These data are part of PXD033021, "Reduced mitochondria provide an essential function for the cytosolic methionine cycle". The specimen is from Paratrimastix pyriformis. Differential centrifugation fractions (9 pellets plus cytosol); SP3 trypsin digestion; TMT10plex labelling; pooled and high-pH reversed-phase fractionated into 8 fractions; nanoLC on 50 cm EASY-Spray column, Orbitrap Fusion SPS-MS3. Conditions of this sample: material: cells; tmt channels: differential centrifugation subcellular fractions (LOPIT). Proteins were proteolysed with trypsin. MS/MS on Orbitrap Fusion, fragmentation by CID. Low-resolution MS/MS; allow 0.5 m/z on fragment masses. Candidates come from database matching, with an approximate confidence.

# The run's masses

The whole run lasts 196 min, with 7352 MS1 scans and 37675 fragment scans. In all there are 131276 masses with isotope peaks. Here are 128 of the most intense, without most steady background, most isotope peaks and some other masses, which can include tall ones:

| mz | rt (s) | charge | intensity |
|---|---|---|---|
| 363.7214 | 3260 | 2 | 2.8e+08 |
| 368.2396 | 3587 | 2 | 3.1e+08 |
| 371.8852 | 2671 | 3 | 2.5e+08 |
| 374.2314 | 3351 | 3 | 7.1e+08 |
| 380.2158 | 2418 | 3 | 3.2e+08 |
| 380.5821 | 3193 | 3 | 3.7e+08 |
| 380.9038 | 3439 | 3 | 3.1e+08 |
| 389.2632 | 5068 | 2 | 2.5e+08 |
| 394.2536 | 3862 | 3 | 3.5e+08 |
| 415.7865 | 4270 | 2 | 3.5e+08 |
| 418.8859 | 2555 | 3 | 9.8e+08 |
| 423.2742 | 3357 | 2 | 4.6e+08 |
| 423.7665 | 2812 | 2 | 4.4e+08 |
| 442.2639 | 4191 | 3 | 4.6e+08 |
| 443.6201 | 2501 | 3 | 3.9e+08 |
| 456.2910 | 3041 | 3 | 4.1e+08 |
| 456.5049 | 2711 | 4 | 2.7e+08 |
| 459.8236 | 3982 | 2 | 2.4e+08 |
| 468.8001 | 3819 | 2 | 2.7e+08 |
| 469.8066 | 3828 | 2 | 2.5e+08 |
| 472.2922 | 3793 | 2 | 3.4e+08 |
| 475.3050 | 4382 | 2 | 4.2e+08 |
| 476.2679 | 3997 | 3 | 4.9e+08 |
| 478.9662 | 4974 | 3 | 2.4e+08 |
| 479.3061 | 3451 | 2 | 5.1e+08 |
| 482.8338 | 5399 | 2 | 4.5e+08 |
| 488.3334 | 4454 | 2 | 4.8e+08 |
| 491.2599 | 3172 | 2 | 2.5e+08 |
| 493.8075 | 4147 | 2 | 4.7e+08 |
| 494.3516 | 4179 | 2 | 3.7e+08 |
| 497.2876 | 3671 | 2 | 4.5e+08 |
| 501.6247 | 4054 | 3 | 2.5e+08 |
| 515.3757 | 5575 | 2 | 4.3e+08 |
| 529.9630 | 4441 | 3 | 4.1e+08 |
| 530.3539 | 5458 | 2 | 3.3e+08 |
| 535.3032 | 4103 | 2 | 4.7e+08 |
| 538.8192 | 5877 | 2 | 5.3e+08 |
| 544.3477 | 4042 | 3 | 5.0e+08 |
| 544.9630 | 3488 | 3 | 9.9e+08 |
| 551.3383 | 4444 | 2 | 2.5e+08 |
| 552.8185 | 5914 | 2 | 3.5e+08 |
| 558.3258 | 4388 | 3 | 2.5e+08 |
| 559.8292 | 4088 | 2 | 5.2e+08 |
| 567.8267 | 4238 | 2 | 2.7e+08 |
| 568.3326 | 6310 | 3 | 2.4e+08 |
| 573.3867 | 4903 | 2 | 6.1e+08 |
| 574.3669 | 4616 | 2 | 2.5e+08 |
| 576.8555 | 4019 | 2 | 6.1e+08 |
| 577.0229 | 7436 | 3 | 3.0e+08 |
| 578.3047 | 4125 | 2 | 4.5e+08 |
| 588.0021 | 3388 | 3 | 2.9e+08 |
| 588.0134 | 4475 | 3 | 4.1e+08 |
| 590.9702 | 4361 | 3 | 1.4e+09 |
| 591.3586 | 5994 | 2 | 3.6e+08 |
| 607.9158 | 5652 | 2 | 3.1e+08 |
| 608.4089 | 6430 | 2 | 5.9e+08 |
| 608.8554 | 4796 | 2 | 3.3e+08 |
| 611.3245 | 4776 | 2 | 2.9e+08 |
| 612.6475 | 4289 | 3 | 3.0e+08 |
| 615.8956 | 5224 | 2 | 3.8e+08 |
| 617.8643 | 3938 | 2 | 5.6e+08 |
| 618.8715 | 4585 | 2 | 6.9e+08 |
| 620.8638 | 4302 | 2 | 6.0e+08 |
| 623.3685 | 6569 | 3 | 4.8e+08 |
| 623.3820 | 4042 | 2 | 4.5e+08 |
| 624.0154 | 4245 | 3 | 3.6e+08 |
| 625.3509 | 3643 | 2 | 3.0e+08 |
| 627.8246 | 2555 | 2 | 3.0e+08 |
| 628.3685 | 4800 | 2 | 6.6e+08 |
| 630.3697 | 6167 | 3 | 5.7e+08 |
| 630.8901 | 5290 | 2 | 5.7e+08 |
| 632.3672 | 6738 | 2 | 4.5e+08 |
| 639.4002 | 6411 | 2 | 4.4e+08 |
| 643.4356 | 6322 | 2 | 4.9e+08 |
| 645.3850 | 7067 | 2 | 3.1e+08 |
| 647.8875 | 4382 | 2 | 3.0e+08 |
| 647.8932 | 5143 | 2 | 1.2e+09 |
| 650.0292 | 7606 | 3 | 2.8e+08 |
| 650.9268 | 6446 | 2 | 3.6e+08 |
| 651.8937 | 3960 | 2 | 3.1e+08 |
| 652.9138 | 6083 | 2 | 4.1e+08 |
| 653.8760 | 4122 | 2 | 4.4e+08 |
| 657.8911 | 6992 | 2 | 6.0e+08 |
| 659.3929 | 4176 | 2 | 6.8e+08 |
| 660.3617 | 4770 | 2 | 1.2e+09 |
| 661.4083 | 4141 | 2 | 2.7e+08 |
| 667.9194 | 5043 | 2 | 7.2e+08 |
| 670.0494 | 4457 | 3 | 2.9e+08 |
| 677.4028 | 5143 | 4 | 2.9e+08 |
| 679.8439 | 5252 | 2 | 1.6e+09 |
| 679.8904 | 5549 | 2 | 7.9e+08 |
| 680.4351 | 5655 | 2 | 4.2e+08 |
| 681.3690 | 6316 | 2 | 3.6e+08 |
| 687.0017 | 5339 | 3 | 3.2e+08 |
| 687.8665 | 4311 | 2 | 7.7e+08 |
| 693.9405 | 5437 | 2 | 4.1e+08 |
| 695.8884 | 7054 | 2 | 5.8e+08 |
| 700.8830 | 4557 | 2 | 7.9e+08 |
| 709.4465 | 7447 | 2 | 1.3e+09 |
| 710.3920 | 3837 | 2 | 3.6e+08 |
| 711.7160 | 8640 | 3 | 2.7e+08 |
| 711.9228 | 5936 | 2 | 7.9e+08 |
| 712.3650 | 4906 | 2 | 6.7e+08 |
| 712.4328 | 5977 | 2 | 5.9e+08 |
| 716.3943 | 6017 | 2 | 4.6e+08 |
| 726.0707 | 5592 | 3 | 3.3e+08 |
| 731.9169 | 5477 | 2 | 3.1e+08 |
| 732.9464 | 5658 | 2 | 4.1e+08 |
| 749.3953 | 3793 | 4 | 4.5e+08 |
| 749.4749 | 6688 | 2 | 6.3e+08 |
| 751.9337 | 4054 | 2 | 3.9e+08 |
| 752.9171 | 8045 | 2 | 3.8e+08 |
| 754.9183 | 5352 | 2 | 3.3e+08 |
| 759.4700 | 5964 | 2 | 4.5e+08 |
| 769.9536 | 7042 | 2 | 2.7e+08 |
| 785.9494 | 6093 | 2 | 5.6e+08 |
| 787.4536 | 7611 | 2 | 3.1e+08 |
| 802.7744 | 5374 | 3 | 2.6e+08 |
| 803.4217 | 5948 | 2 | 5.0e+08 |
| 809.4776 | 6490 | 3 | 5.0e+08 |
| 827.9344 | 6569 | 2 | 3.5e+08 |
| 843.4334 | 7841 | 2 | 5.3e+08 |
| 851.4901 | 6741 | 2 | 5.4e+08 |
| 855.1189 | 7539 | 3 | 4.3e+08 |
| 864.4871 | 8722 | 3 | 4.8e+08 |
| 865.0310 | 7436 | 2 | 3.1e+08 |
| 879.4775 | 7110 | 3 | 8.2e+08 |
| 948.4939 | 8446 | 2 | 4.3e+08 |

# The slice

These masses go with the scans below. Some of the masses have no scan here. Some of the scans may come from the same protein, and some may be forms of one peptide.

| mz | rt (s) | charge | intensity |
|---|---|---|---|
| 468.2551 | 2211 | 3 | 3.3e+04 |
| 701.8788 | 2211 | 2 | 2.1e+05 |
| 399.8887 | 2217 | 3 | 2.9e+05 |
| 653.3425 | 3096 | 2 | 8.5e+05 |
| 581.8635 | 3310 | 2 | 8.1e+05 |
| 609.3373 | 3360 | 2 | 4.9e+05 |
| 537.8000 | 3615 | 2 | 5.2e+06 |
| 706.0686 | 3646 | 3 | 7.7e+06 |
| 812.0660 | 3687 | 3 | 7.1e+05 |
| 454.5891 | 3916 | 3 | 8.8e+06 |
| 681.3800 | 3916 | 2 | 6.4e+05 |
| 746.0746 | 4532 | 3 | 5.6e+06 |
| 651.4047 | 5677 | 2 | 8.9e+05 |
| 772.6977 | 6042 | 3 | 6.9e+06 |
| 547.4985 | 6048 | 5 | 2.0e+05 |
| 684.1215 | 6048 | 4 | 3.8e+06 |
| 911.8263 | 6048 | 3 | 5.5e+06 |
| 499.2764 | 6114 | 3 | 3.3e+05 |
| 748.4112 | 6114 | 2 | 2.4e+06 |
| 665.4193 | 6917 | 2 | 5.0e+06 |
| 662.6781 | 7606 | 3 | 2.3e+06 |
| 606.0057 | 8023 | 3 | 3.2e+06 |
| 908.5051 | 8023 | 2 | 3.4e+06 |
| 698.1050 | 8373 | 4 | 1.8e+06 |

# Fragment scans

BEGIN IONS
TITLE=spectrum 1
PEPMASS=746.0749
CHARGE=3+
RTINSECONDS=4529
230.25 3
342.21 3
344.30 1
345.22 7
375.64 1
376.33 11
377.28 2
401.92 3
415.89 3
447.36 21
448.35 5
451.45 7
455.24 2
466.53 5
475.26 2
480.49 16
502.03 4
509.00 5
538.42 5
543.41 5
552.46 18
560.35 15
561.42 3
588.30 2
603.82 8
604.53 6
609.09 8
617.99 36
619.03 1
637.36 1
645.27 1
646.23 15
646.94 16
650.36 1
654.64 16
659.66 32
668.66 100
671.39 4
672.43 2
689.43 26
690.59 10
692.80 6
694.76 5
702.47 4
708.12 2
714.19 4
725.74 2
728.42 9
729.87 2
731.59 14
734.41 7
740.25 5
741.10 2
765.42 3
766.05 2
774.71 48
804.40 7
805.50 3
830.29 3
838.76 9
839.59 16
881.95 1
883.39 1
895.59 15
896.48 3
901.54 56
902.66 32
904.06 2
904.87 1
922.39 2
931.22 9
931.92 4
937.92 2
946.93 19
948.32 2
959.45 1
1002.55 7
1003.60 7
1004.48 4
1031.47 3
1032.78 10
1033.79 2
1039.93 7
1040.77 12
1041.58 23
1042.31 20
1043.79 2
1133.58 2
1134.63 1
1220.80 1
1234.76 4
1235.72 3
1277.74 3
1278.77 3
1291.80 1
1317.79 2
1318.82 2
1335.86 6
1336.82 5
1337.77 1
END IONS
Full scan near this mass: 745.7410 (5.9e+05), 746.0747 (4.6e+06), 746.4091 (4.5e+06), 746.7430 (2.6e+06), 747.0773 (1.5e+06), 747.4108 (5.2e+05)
Suggested sequence: [+229.1629]-DK[+229.1629]QEGSMTPDELAK[+229.1629] [99%]
Assignments:
ion	m/z
b8++	668.66
y6	901.54
b10++	774.71
b7++	617.99
y6 iso1	902.66
b8-H2O++	659.66
y4	689.43
y2	447.36
y13++	946.93
b6++	552.46
b4++	480.49
y3	560.35
b12++	895.59
y1	376.33
y4 iso1	690.59
b13++	931.22
b11++	838.76
y5	804.40
b1	345.22
y7	1002.55
b8	1335.86
b5++	509.00
b8 iso1	1336.82
y2 iso1	448.35
y3-NH3	543.41
y4-H2O	671.39
y7++	502.03
b7	1234.76
b2	702.47
y5 iso1	805.50
b3++	415.89
y3 iso1	561.42
y10	1277.74
b10-H2O++	765.42
y10 iso1	1278.77
b7 iso1	1235.72
y1 iso1	377.28

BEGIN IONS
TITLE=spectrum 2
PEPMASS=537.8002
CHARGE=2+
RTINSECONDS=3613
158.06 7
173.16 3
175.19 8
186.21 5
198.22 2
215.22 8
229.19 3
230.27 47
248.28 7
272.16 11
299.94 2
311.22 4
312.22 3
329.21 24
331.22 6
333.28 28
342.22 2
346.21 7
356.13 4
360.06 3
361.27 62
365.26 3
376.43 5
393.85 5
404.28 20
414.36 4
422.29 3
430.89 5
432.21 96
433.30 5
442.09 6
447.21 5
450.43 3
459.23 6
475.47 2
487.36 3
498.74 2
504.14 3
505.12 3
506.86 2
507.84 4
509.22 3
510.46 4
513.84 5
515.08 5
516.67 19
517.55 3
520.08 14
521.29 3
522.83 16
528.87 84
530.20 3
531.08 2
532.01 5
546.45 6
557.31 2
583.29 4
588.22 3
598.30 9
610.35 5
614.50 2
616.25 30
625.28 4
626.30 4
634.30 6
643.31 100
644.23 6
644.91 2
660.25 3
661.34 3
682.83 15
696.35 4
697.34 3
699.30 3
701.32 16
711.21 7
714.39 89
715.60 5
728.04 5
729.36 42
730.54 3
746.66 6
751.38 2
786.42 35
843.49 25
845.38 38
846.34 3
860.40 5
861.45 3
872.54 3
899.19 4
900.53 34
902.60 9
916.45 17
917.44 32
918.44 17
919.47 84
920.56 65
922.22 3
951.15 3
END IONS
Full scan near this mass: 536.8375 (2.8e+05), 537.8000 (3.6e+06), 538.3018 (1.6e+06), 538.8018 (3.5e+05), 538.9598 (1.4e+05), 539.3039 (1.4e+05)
Suggested sequence: [+229.1629]-MAPSLGGGR [99%]
Assignments:
ion	m/z
y7	643.31
b2	432.21
y8	714.39
precursor-H2O++	528.87
b1	361.27
y5++	230.27
b5	729.36
b6	786.42
b8	900.53
b4	616.25
a1	333.28
b7	843.49
y4-NH3	329.21
a2	404.28
y3-NH3	272.16
b4-H2O	598.30
y1	175.19
y1-NH3	158.06
y4	346.21
y5	459.23
y7 iso1	644.23
b2 iso1	433.30
y7-NH3	626.30
y8-H2O	696.35
y7-H2O	625.28
b5 iso1	730.54

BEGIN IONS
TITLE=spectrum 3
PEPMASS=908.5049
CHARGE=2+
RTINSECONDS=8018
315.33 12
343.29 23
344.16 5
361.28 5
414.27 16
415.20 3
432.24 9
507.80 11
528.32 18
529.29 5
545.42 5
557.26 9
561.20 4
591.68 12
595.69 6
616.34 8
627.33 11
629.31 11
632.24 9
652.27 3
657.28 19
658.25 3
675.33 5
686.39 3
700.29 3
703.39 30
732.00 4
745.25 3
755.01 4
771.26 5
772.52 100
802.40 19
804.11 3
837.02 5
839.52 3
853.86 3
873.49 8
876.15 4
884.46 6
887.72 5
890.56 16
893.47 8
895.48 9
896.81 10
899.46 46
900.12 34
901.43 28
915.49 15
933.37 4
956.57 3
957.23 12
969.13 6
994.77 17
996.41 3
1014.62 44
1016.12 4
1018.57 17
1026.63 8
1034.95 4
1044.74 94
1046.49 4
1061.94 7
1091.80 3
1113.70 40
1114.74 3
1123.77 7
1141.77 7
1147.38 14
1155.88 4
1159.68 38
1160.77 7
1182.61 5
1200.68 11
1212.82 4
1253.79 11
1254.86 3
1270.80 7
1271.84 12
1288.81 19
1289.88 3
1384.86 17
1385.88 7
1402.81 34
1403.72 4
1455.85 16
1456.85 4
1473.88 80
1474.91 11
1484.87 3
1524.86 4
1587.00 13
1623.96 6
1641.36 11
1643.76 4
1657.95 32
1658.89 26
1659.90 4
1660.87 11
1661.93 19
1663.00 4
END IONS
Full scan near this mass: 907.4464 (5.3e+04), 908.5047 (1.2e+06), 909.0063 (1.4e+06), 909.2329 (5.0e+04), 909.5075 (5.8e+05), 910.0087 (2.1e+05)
Suggested sequence: [+229.1629]-IANEDELVSALASVR [99%]
Assignments:
ion	m/z
b5	772.52
y10	1044.74
y14	1473.88
precursor-H2O++	899.46
b7	1014.62
b8	1113.70
y11	1159.68
y13	1402.81
y7	703.39
b6	901.43
b1	343.29
y12	1288.81
b4	657.28
y8	802.40
b3	528.32
b11	1384.86
b12	1455.85
b2	414.27
y9	915.49
b10	1271.84
a1	315.33
y14 iso1	1474.91
b10-H2O	1253.79
a4	629.31
b9	1200.68
y4	432.24
a6	873.49
y6	616.34
y10-H2O	1026.63
y12-H2O	1270.80
y11-H2O	1141.77
y11 iso1	1160.77
b6-NH3	884.46
b14-H2O	1623.96
y5	545.42
b3 iso1	529.29
y3	361.28
b9-H2O	1182.61
b13-H2O	1524.86
y13 iso1	1403.72
y7-NH3	686.39
b10-H2O iso1	1254.86
y12 iso1	1289.88
b8 iso1	1114.74
b4 iso1	658.25

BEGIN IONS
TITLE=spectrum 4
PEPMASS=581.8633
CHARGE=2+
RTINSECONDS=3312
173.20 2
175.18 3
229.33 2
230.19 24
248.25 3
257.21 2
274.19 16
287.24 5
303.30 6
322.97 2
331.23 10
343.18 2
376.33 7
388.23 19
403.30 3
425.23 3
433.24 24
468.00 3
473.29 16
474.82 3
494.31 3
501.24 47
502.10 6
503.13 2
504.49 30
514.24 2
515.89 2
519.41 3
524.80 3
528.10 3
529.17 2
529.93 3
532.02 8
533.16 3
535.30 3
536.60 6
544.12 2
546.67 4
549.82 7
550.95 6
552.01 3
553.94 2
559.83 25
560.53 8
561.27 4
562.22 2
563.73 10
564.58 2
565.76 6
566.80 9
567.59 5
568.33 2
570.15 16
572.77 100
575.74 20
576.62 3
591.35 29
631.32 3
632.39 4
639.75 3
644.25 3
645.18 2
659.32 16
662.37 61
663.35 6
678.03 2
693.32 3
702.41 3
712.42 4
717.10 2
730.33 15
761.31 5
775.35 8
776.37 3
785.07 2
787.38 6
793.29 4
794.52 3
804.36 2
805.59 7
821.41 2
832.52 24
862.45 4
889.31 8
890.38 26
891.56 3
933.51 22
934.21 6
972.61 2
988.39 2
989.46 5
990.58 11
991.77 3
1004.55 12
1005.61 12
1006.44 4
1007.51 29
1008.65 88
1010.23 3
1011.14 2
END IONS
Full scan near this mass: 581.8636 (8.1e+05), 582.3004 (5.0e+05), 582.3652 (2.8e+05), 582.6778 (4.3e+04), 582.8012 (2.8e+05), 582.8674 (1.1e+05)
Suggested sequence: [+229.1629]-TGIASAGK[+229.1629] [99%]
Assignments:
ion	m/z
precursor-H2O++	572.77
y5	662.37
b3	501.24
y3	504.49
y4	591.35
y7	832.52
y2	433.24
b2	388.23
a3	473.29
b5	659.32
b6	730.33
b1	331.23
y6	775.35
y1	376.33
a1	303.30
b7	787.38
y5 iso1	663.35
b3 iso1	502.10
b6-H2O	712.42
y6 iso1	776.37

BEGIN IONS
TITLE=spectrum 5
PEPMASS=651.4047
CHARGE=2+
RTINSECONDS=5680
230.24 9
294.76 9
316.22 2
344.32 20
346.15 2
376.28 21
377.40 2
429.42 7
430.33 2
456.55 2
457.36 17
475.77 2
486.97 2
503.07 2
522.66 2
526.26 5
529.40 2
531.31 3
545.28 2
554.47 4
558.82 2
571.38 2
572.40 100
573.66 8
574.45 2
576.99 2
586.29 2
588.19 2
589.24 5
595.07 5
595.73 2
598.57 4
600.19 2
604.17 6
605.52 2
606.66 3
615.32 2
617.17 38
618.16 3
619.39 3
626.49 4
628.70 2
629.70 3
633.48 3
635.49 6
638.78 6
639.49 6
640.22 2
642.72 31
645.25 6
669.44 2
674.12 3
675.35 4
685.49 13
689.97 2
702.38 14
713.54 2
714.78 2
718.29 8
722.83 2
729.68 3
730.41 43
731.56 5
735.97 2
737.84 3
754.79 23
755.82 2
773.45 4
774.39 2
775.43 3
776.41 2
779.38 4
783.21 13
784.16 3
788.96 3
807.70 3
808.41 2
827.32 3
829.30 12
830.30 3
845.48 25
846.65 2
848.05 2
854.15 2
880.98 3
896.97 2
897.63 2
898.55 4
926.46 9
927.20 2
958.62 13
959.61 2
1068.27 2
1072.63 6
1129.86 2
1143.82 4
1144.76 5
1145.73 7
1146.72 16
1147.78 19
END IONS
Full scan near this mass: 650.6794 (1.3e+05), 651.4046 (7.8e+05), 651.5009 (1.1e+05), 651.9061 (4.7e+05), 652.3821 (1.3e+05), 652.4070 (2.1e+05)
Suggested sequence: [+229.1629]-NLC[+57.0215]IPVK[+229.1629] [99%]
Assignments:
ion	m/z
y3	572.40
b4	730.41
b3	617.17
precursor-H2O++	642.72
y5	845.48
y1	376.28
b1	344.32
b2 or y2-H2O	457.36
a4	702.38
y6	958.62
y4	685.49
b6	926.46
b4 iso1	731.56
a3	589.24
y3-H2O	554.47
a6	898.55
b3 iso1	618.16
a1	316.22
y6 iso1	959.61
y1 iso1	377.40
y5 iso1	846.65

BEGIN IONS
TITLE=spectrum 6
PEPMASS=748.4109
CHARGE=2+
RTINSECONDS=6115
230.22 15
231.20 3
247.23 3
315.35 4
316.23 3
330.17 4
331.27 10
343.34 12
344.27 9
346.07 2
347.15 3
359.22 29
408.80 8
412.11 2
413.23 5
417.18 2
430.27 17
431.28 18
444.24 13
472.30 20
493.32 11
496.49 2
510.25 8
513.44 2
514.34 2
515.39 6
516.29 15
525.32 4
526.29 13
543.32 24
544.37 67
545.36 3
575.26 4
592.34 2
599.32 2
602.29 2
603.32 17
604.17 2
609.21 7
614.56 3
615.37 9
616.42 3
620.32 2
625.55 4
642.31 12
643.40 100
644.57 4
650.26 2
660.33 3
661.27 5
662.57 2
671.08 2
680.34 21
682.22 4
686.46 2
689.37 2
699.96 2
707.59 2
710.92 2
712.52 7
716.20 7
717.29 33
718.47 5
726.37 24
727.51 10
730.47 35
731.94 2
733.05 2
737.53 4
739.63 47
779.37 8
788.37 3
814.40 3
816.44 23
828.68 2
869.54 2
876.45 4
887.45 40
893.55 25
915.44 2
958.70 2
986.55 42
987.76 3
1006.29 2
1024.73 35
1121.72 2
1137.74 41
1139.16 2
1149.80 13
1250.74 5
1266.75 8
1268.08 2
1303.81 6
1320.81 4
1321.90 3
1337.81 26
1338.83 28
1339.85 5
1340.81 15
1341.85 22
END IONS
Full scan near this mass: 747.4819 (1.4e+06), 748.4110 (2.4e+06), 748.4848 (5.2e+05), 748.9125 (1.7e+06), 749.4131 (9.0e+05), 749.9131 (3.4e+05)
Suggested sequence: [+229.1629]-ELMNVAVYTAR [99%]
Assignments:
ion	m/z
precursor-H2O++	739.63
b7	986.55
y10	1137.74
b6	887.45
y9	1024.73
b4	717.29
b1	359.22
y8	893.55
b5	816.44
y6	680.34
b2	472.30
b3	603.32
a2	444.24
y4-NH3	493.32
a1	331.27
y4	510.25
y7	779.37
b10-H2O	1303.81
b9	1250.74
b4 iso1	718.47
a3	575.26
y8-NH3	876.45
y3-NH3	330.17
y3	347.15
a4	689.37
b3 iso1	604.17

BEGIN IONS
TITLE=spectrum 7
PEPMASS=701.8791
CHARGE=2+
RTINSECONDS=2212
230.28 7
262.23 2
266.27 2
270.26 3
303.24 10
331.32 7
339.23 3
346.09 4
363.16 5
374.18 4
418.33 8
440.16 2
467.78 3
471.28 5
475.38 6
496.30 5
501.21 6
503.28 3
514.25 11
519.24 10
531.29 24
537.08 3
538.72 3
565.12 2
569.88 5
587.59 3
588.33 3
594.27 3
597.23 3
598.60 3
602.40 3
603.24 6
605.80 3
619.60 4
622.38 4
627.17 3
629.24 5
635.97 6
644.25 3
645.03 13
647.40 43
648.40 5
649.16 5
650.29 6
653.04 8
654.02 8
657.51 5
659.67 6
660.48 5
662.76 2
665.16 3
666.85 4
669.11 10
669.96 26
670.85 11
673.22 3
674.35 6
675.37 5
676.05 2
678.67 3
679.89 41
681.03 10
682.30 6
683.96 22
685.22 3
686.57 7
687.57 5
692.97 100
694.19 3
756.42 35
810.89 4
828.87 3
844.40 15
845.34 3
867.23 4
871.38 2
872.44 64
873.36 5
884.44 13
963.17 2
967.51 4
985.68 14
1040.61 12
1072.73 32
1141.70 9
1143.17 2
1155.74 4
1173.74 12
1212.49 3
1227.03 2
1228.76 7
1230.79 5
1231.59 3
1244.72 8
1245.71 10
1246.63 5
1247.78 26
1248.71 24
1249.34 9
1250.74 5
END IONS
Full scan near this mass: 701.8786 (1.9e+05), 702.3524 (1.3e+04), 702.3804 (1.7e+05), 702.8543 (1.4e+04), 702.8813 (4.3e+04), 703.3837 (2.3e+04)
Suggested sequence: [+229.1629]-TSTQGPAPATSR [99%]
Assignments:
ion	m/z
precursor-H2O++	692.97
b7	872.44
b4	647.40
y8	756.42
y11	1072.73
y5	531.29
y10	985.68
y9	884.44
b9	1040.61
y5-NH3	514.25
a1	303.24
b3	519.24
b10	1141.70
b2	418.33
b1	331.32
b11	1228.76
b3-H2O	501.21
b4 iso1	648.40
y3	363.16
b7 iso1	873.36
y10-H2O	967.51
y6	602.40
y2	262.23

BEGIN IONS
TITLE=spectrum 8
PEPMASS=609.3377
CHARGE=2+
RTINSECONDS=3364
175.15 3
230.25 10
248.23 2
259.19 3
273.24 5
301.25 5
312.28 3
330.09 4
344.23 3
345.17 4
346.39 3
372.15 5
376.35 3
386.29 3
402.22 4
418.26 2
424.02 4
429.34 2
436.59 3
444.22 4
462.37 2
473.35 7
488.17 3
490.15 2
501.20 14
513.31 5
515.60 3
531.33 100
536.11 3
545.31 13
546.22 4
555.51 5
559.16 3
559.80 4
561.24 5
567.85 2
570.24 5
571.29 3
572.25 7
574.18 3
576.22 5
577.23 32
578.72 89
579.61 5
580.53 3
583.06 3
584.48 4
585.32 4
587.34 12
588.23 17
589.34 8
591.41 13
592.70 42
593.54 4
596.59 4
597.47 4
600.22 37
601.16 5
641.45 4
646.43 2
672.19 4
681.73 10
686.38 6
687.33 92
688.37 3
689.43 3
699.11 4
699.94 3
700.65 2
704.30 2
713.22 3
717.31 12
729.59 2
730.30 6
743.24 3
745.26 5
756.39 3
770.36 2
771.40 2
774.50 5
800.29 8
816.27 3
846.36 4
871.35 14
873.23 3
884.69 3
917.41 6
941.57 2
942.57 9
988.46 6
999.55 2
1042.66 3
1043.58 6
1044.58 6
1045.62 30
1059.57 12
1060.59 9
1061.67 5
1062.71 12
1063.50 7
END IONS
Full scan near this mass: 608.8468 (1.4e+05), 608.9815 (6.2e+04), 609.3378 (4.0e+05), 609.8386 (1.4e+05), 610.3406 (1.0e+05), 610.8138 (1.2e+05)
Suggested sequence: [+229.1629]-AAEADLAATR [99%]
Assignments:
ion	m/z
y5	531.33
b5	687.33
precursor-H2O++	600.22
b3	501.20
b7	871.35
y7	717.31
b8	942.57
b6	800.29
b4	572.25
b9	1043.58
y9	917.41
a1	273.24
b2	372.15
y3-NH3	330.09
y8	846.36
y1	175.15
b5 iso1	688.37
a2	344.23
y4	418.26

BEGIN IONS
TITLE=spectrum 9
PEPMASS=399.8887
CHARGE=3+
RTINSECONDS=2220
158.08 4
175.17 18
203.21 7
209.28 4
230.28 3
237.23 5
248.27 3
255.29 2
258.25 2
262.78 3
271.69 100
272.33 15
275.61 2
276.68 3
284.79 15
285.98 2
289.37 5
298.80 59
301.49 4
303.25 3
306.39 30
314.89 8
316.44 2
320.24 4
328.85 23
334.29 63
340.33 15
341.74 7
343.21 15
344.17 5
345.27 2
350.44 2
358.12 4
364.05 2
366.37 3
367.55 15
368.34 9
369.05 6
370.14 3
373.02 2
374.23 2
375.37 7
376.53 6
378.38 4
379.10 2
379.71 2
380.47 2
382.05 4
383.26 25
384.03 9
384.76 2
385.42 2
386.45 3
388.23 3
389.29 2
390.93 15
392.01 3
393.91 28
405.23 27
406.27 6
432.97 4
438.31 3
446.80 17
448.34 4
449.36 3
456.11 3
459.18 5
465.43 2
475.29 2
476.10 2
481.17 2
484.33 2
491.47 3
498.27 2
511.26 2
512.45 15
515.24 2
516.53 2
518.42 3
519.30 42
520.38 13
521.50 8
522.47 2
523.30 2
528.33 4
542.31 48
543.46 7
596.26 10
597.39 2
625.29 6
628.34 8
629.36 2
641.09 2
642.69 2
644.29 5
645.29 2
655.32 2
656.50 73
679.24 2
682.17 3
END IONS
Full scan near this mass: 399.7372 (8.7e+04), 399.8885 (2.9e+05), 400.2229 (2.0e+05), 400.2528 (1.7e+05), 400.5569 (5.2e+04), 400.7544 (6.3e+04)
Suggested sequence: [+229.1629]-AFAHHVMR [99%]
Assignments:
ion	m/z
y4++	271.69
b4	656.50
y4	542.31
b3	519.30
y2	306.39
precursor-H2O+++	393.91
y3	405.23
b4++	328.85
y1	175.17
b6++	446.80
y5++	340.33
b7++	512.45
b3 iso1	520.38
y4 iso1	543.46
y3 iso1	406.27
b2	448.34

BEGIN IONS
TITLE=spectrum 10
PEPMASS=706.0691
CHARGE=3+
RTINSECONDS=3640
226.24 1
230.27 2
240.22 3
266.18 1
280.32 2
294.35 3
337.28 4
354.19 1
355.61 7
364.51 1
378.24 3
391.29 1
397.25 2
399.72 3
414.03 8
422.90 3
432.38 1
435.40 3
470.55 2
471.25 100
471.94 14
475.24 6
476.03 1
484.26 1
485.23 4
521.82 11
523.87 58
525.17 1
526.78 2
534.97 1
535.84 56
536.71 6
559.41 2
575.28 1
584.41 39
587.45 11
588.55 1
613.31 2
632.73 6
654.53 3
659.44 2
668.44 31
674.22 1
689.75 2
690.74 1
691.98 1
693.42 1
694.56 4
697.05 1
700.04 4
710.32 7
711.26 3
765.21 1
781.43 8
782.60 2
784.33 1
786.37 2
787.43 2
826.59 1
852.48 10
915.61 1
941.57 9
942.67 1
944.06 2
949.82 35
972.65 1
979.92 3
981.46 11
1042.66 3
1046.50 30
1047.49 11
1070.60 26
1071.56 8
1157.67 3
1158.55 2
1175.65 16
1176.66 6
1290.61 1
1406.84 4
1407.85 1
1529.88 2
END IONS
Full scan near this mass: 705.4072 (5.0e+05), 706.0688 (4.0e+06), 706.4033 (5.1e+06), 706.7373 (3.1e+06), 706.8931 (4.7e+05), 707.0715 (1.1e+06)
Suggested sequence: [+229.1629]-K[+229.1629]PAADEPPAAPQAPAAR [99%]
Assignments:
ion	m/z
b5++	471.25
y11++	523.87
b6++	535.84
b7++	584.41
b9++	668.44
y11	1046.50
b6	1070.60
y12	1175.65
y11 iso1	1047.49
b1	587.45
y9	852.48
b5	941.57
b6 iso1	1071.56
b4++	414.03
y8	781.43
y7	710.32
y7++	355.61
y10++	475.24
b8++	632.73
y12 iso1	1176.66
precursor-H2O+++	700.04
b10	1406.84
y5	485.23
y7 iso1	711.26
b3++	378.24
b1++	294.35
a6	1042.66
y12-H2O	1157.67
b9-H2O++	659.44
y12-H2O iso1	1158.55
y8 iso1	782.60
b5 iso1	942.67
y13	1290.61
b1 iso1	588.55
b10 iso1	1407.85

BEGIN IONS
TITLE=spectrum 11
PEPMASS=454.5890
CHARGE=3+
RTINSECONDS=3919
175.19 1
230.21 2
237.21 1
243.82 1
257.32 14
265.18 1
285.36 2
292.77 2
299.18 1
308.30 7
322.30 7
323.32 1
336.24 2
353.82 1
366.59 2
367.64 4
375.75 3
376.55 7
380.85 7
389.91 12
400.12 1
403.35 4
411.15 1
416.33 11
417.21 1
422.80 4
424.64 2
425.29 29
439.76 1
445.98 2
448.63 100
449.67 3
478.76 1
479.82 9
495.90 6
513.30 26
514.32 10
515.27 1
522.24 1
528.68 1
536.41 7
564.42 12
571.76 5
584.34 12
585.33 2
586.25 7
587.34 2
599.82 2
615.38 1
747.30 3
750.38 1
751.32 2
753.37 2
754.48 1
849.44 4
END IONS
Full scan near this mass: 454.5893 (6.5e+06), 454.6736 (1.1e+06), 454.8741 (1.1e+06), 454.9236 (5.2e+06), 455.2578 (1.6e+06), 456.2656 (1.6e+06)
Suggested sequence: [+229.1629]-FHTYAPGALR [99%]
Assignments:
ion	m/z
precursor-H2O+++	448.63
y5	513.30
y5++	257.32
y6	584.34
b4++	389.91
y4 or b5-H2O++	416.33
b3++	308.30
b5	849.44
y7	747.30
y6++	292.77
y8++	424.64
y6 iso1	585.33

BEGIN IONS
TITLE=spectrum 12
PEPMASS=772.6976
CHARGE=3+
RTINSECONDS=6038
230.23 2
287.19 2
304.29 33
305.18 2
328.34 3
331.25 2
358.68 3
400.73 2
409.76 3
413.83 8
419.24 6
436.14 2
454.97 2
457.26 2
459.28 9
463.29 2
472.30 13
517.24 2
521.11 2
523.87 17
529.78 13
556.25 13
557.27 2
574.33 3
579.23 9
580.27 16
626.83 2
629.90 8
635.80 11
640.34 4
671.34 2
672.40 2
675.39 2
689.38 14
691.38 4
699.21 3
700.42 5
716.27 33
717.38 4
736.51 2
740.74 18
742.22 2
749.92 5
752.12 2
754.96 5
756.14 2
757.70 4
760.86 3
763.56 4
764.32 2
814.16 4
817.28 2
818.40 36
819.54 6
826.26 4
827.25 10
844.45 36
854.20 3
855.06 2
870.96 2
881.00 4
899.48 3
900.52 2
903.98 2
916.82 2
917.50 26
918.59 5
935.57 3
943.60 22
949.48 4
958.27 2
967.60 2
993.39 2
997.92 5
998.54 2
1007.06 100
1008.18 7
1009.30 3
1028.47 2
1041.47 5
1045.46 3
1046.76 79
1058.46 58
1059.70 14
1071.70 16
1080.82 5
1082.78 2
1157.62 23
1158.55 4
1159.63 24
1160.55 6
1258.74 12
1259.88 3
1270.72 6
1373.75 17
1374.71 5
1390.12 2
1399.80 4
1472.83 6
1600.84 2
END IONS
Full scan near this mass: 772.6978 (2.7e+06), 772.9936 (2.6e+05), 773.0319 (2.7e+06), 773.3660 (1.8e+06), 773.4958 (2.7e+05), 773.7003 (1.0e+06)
Suggested sequence: [+229.1629]-TWGDEVELVDVQC[+57.0215]HDER [99%]
Assignments:
ion	m/z
b15++	1007.06
b7	1046.76
y8	1058.46
y6	844.45
b5	818.40
y5	716.27
y2	304.29
b6	917.50
b8	1159.63
y9	1157.62
y7	943.60
b7++	523.87
b10	1373.75
b16++	1071.70
b8++	580.27
b4	689.38
y7++	472.30
y4	556.25
y8++	529.78
b9	1258.74
y10++	635.80
y6-NH3	827.25
b6++	459.28
y9++	579.23
b9++	629.90
y3	419.24
b5 iso1	819.54
b8 iso1	1160.55
b11	1472.83
y10	1270.72
y11++	700.42
y12++	749.92
b10 iso1	1374.71
b6 iso1	918.59
b14++	949.48
y11	1399.80
y5 iso1	717.38
y9 iso1	1158.55
b13++	881.00
b9 iso1	1259.88
b3	574.33
b6-H2O	899.48
b7-H2O	1028.47
b12	1600.84
b4-H2O	671.34
b2	517.24
y2-NH3	287.19
b1	331.25
y4 iso1	557.27

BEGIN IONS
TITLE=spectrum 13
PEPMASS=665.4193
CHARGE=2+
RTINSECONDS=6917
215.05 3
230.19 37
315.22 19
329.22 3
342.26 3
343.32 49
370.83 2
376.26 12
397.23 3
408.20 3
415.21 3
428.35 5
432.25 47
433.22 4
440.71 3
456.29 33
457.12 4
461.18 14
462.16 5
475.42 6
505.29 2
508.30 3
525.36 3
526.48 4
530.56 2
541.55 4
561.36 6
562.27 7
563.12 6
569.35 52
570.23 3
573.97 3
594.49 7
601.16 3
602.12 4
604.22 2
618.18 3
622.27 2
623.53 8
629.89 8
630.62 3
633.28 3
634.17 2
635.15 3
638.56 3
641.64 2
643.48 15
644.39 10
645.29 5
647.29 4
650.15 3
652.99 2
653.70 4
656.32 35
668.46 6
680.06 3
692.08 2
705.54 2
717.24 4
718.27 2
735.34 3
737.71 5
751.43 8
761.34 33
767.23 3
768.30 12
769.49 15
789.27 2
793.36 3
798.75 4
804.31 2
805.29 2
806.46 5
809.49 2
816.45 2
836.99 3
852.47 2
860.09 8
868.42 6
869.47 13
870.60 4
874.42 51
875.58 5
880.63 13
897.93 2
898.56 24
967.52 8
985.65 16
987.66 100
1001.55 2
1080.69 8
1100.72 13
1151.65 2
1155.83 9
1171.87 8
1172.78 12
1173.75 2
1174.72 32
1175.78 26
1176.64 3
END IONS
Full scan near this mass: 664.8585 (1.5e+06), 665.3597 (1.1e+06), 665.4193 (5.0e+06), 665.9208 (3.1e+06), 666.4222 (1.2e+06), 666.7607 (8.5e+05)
Suggested sequence: [+229.1629]-IIIVTESLGR [99%]
Assignments:
ion	m/z
y9	987.66
b3	569.35
y8	874.42
b1	343.32
y4	432.25
precursor-H2O++	656.32
b2	456.29
y7	761.34
b6	898.56
a1	315.22
b7	985.65
b5	769.49
b6-H2O	880.63
b9	1155.83
b5-H2O	751.43
b8-H2O	1080.69
b7-H2O	967.52
b4	668.46
y5	561.36
y8 iso1	875.58
a2	428.35
b2 iso1	457.12
a3	541.55
y4 iso1	433.22
b3 iso1	570.23
y4-NH3	415.21
y2-NH3	215.05

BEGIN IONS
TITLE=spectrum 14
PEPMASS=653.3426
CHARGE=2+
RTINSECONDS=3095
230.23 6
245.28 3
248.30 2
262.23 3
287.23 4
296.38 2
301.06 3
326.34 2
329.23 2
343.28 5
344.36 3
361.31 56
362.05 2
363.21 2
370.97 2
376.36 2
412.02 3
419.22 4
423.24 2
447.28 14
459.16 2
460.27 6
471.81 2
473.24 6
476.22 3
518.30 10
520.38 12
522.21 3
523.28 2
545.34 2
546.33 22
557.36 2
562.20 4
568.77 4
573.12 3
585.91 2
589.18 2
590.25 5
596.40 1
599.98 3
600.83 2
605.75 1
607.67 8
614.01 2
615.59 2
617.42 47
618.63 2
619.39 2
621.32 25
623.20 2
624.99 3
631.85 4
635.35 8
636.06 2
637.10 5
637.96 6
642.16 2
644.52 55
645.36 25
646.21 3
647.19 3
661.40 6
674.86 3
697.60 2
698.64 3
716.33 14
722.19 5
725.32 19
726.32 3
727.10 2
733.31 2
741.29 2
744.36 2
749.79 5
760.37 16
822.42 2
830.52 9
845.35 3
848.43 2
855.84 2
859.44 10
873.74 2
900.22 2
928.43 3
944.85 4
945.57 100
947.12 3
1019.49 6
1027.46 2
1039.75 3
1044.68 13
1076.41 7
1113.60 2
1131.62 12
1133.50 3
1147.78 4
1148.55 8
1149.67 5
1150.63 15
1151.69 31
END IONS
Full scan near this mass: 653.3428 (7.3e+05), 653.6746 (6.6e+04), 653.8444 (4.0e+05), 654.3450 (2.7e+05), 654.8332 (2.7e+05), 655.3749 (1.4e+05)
Suggested sequence: [+229.1629]-GC[+57.0215]VVANDVSR [99%]
Assignments:
ion	m/z
b7	945.57
y3	361.31
precursor-H2O++	644.52
a4	617.42
b4	645.36
b3	546.33
y7	760.37
b2	447.28
b5	716.33
b8	1044.68
b9	1131.62
y8	859.44
a3	518.30
b6	830.52
y6	661.40
y9	1019.49
y3-H2O	343.28
y5	590.25
a2	419.22
b1	287.23
b7-NH3	928.43
y4	476.22
b4 iso1	646.21
y2	262.23
b9-H2O	1113.60

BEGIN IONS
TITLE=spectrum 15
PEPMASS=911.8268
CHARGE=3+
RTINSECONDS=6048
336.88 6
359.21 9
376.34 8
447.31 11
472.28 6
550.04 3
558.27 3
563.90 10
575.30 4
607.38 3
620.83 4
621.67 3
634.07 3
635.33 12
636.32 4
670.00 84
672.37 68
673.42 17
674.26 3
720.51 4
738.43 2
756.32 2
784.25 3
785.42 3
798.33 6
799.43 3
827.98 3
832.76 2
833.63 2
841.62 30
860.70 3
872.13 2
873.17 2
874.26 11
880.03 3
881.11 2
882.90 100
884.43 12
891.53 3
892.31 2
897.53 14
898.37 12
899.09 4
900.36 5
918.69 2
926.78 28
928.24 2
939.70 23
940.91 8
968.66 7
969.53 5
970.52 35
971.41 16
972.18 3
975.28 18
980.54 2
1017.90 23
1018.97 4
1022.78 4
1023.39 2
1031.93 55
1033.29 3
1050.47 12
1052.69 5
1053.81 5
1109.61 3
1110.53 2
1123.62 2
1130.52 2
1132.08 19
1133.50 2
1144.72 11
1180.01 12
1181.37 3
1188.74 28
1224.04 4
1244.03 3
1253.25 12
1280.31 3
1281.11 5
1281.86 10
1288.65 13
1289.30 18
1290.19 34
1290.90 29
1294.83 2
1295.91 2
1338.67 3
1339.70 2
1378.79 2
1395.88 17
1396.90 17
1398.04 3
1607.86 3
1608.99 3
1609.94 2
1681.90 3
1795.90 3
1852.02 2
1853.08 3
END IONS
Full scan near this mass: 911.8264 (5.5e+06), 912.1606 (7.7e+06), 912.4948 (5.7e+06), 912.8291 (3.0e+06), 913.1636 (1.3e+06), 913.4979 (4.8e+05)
Suggested sequence: [+229.1629]-ELYYGDRPDTAGNLGPLPQAK[+229.1629] [99%]
Assignments:
ion	m/z
y15++	882.90
b9++	670.00
y4	672.37
b17++	1031.93
b6	970.52
b13++	841.62
b15++	926.78
y7	939.70
y19++	1132.08
b16++	975.28
y4 iso1	673.42
y12	1395.88
y12 iso1	1396.90
b6 iso1	971.41
b3	635.33
y18++	1050.47
b20++ or y20-NH3++	1180.01
y2	447.31
b7++	563.90
b1	359.21
y1	376.34
y17++	968.66
y4++	336.88
b2	472.28
b4	798.33
y8	1052.69
y3	575.30
b3 iso1	636.32
b10++	720.51
y5	785.42
b7-NH3	1109.61
a3	607.38
y14	1607.86
b4 iso1	799.43
b15 iso1	1853.08
y14 iso1	1608.99
b13	1681.90
b9	1338.67
b15	1852.02
b9 iso1	1339.70
b7-NH3 iso1	1110.53
y11	1294.83
y12-NH3	1378.79

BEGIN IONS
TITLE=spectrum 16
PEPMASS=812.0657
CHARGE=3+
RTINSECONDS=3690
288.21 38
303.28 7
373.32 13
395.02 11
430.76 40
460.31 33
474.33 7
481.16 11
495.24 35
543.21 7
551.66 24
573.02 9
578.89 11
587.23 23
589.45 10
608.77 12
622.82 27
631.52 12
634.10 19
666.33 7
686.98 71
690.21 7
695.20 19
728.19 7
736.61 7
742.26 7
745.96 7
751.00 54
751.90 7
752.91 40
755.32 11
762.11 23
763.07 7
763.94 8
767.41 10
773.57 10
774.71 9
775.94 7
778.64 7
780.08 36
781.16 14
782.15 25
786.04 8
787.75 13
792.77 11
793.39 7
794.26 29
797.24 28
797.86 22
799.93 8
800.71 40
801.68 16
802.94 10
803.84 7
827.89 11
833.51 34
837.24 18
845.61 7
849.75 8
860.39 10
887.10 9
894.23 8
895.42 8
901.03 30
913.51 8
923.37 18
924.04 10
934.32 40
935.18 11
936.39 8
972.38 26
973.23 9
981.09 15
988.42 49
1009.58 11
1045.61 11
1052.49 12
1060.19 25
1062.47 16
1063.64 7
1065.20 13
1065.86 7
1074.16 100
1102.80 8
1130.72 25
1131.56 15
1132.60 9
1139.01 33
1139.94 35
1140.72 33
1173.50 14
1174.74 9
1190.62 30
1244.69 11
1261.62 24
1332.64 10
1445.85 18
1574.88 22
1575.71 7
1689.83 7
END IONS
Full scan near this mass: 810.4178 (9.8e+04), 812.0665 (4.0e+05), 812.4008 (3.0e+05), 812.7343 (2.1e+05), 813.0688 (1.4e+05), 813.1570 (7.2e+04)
Suggested sequence: [+229.1629]-TEERDELAAQQTAQC[+57.0215]GELR [99%]
Assignments:
ion	m/z
b17++	1074.16
b10++	686.98
b11++	751.00
y17++	988.42
b5++	430.76
y8	934.32
y2	288.21
b6++	495.24
y7	833.51
b2	460.31
b14++	901.03
y10	1190.62
b18++	1130.72
y11	1261.62
y14	1574.88
y16++	923.37
b13++	837.24
y13	1445.85
y9	1062.47
b15++	981.09
b8 or y10-NH3	1173.50
b17-H2O++	1065.20
b4++	373.32
y18++	1052.49
y11++	631.52
y8 iso1	935.18
b9	1244.69
b16++	1009.58
b5	860.39
b3	589.45
y12	1332.64
y4	474.33
a1	303.28
y15++	845.61
y14 iso1	1575.71
y15	1689.83
y9 iso1	1063.64

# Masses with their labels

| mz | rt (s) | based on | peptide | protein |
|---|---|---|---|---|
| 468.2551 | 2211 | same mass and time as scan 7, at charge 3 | [+229.1629]-TSTQGPAPATSR | protein-tyrosine-phosphatase (A0ABQ8UN49) |
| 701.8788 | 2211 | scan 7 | [+229.1629]-TSTQGPAPATSR | protein-tyrosine-phosphatase (A0ABQ8UN49) |
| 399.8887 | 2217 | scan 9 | [+229.1629]-AFAHHVMR | EGF domain-specific O-linked N-acetylglucosamine transferase (A0ABQ8UQH9) |
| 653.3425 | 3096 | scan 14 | [+229.1629]-GC[+57.0215]VVANDVSR | protein-tyrosine-phosphatase (A0ABQ8UN49) |
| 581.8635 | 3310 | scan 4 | [+229.1629]-TGIASAGK[+229.1629] | Small-subunit processome (A0ABQ8UCZ9) |
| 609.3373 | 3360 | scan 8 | [+229.1629]-AAEADLAATR | Uncharacterized protein (A0ABQ8UK83) |
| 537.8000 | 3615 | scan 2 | [+229.1629]-MAPSLGGGR | protein-tyrosine-phosphatase (A0ABQ8UN49) |
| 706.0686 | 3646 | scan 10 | [+229.1629]-K[+229.1629]PAADEPPAAPQAPAAR | protein-tyrosine-phosphatase (A0ABQ8UN49) |
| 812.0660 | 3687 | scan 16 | [+229.1629]-TEERDELAAQQTAQC[+57.0215]GELR | Uncharacterized protein (A0ABQ8UK83) |
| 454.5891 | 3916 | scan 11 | [+229.1629]-FHTYAPGALR | EGF domain-specific O-linked N-acetylglucosamine transferase (A0ABQ8UQH9) |
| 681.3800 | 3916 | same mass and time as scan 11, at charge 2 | [+229.1629]-FHTYAPGALR | EGF domain-specific O-linked N-acetylglucosamine transferase (A0ABQ8UQH9) |
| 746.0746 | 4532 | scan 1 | [+229.1629]-DK[+229.1629]QEGSMTPDELAK[+229.1629] | Small-subunit processome (A0ABQ8UCZ9) |
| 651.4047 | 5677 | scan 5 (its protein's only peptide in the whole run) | [+229.1629]-NLC[+57.0215]IPVK[+229.1629] | Transcription initiation factor TFIIF subunit beta (A0ABQ8UE14) (rests on one peptide) |
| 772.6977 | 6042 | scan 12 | [+229.1629]-TWGDEVELVDVQC[+57.0215]HDER | protein-tyrosine-phosphatase (A0ABQ8UN49) |
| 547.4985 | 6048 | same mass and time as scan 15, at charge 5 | [+229.1629]-ELYYGDRPDTAGNLGPLPQAK[+229.1629] | protein-tyrosine-phosphatase (A0ABQ8UN49) |
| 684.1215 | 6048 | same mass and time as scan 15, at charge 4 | [+229.1629]-ELYYGDRPDTAGNLGPLPQAK[+229.1629] | protein-tyrosine-phosphatase (A0ABQ8UN49) |
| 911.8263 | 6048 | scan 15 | [+229.1629]-ELYYGDRPDTAGNLGPLPQAK[+229.1629] | protein-tyrosine-phosphatase (A0ABQ8UN49) |
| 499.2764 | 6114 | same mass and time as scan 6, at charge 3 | [+229.1629]-ELMNVAVYTAR | EGF domain-specific O-linked N-acetylglucosamine transferase (A0ABQ8UQH9) |
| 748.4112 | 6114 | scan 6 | [+229.1629]-ELMNVAVYTAR | EGF domain-specific O-linked N-acetylglucosamine transferase (A0ABQ8UQH9) |
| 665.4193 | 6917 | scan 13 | [+229.1629]-IIIVTESLGR | protein-tyrosine-phosphatase (A0ABQ8UN49) |
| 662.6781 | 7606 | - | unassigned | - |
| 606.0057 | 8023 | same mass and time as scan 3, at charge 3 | [+229.1629]-IANEDELVSALASVR | EGF domain-specific O-linked N-acetylglucosamine transferase (A0ABQ8UQH9) |
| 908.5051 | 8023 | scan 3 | [+229.1629]-IANEDELVSALASVR | EGF domain-specific O-linked N-acetylglucosamine transferase (A0ABQ8UQH9) |
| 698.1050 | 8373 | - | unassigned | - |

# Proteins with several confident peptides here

- Scans 1 and 4: 2 peptides of Small-subunit processome (PAPYR_8964, A0ABQ8UCZ9). These scans cover residues 183-196 and 432-439 of its 742 residues.
- Scans 2, 7, 10, 12, 13, 14 and 15: 7 peptides of protein-tyrosine-phosphatase (PAPYR_3246, A0ABQ8UN49). These scans cover residues 802-811, 953-969, 1285-1301, 1304-1315, 1371-1380, 1492-1500 and 1517-1537 of its 1615 residues.
- Scans 3, 6, 9 and 11: 4 peptides of EGF domain-specific O-linked N-acetylglucosamine transferase (PAPYR_4197, A0ABQ8UQH9). These scans cover residues 207-216, 414-421, 453-467 and 575-585 of its 601 residues.
- Scans 8 and 16: 2 peptides of Uncharacterized protein (PAPYR_6727, A0ABQ8UK83). These scans cover residues 860-869 and 1255-1273 of its 2169 residues.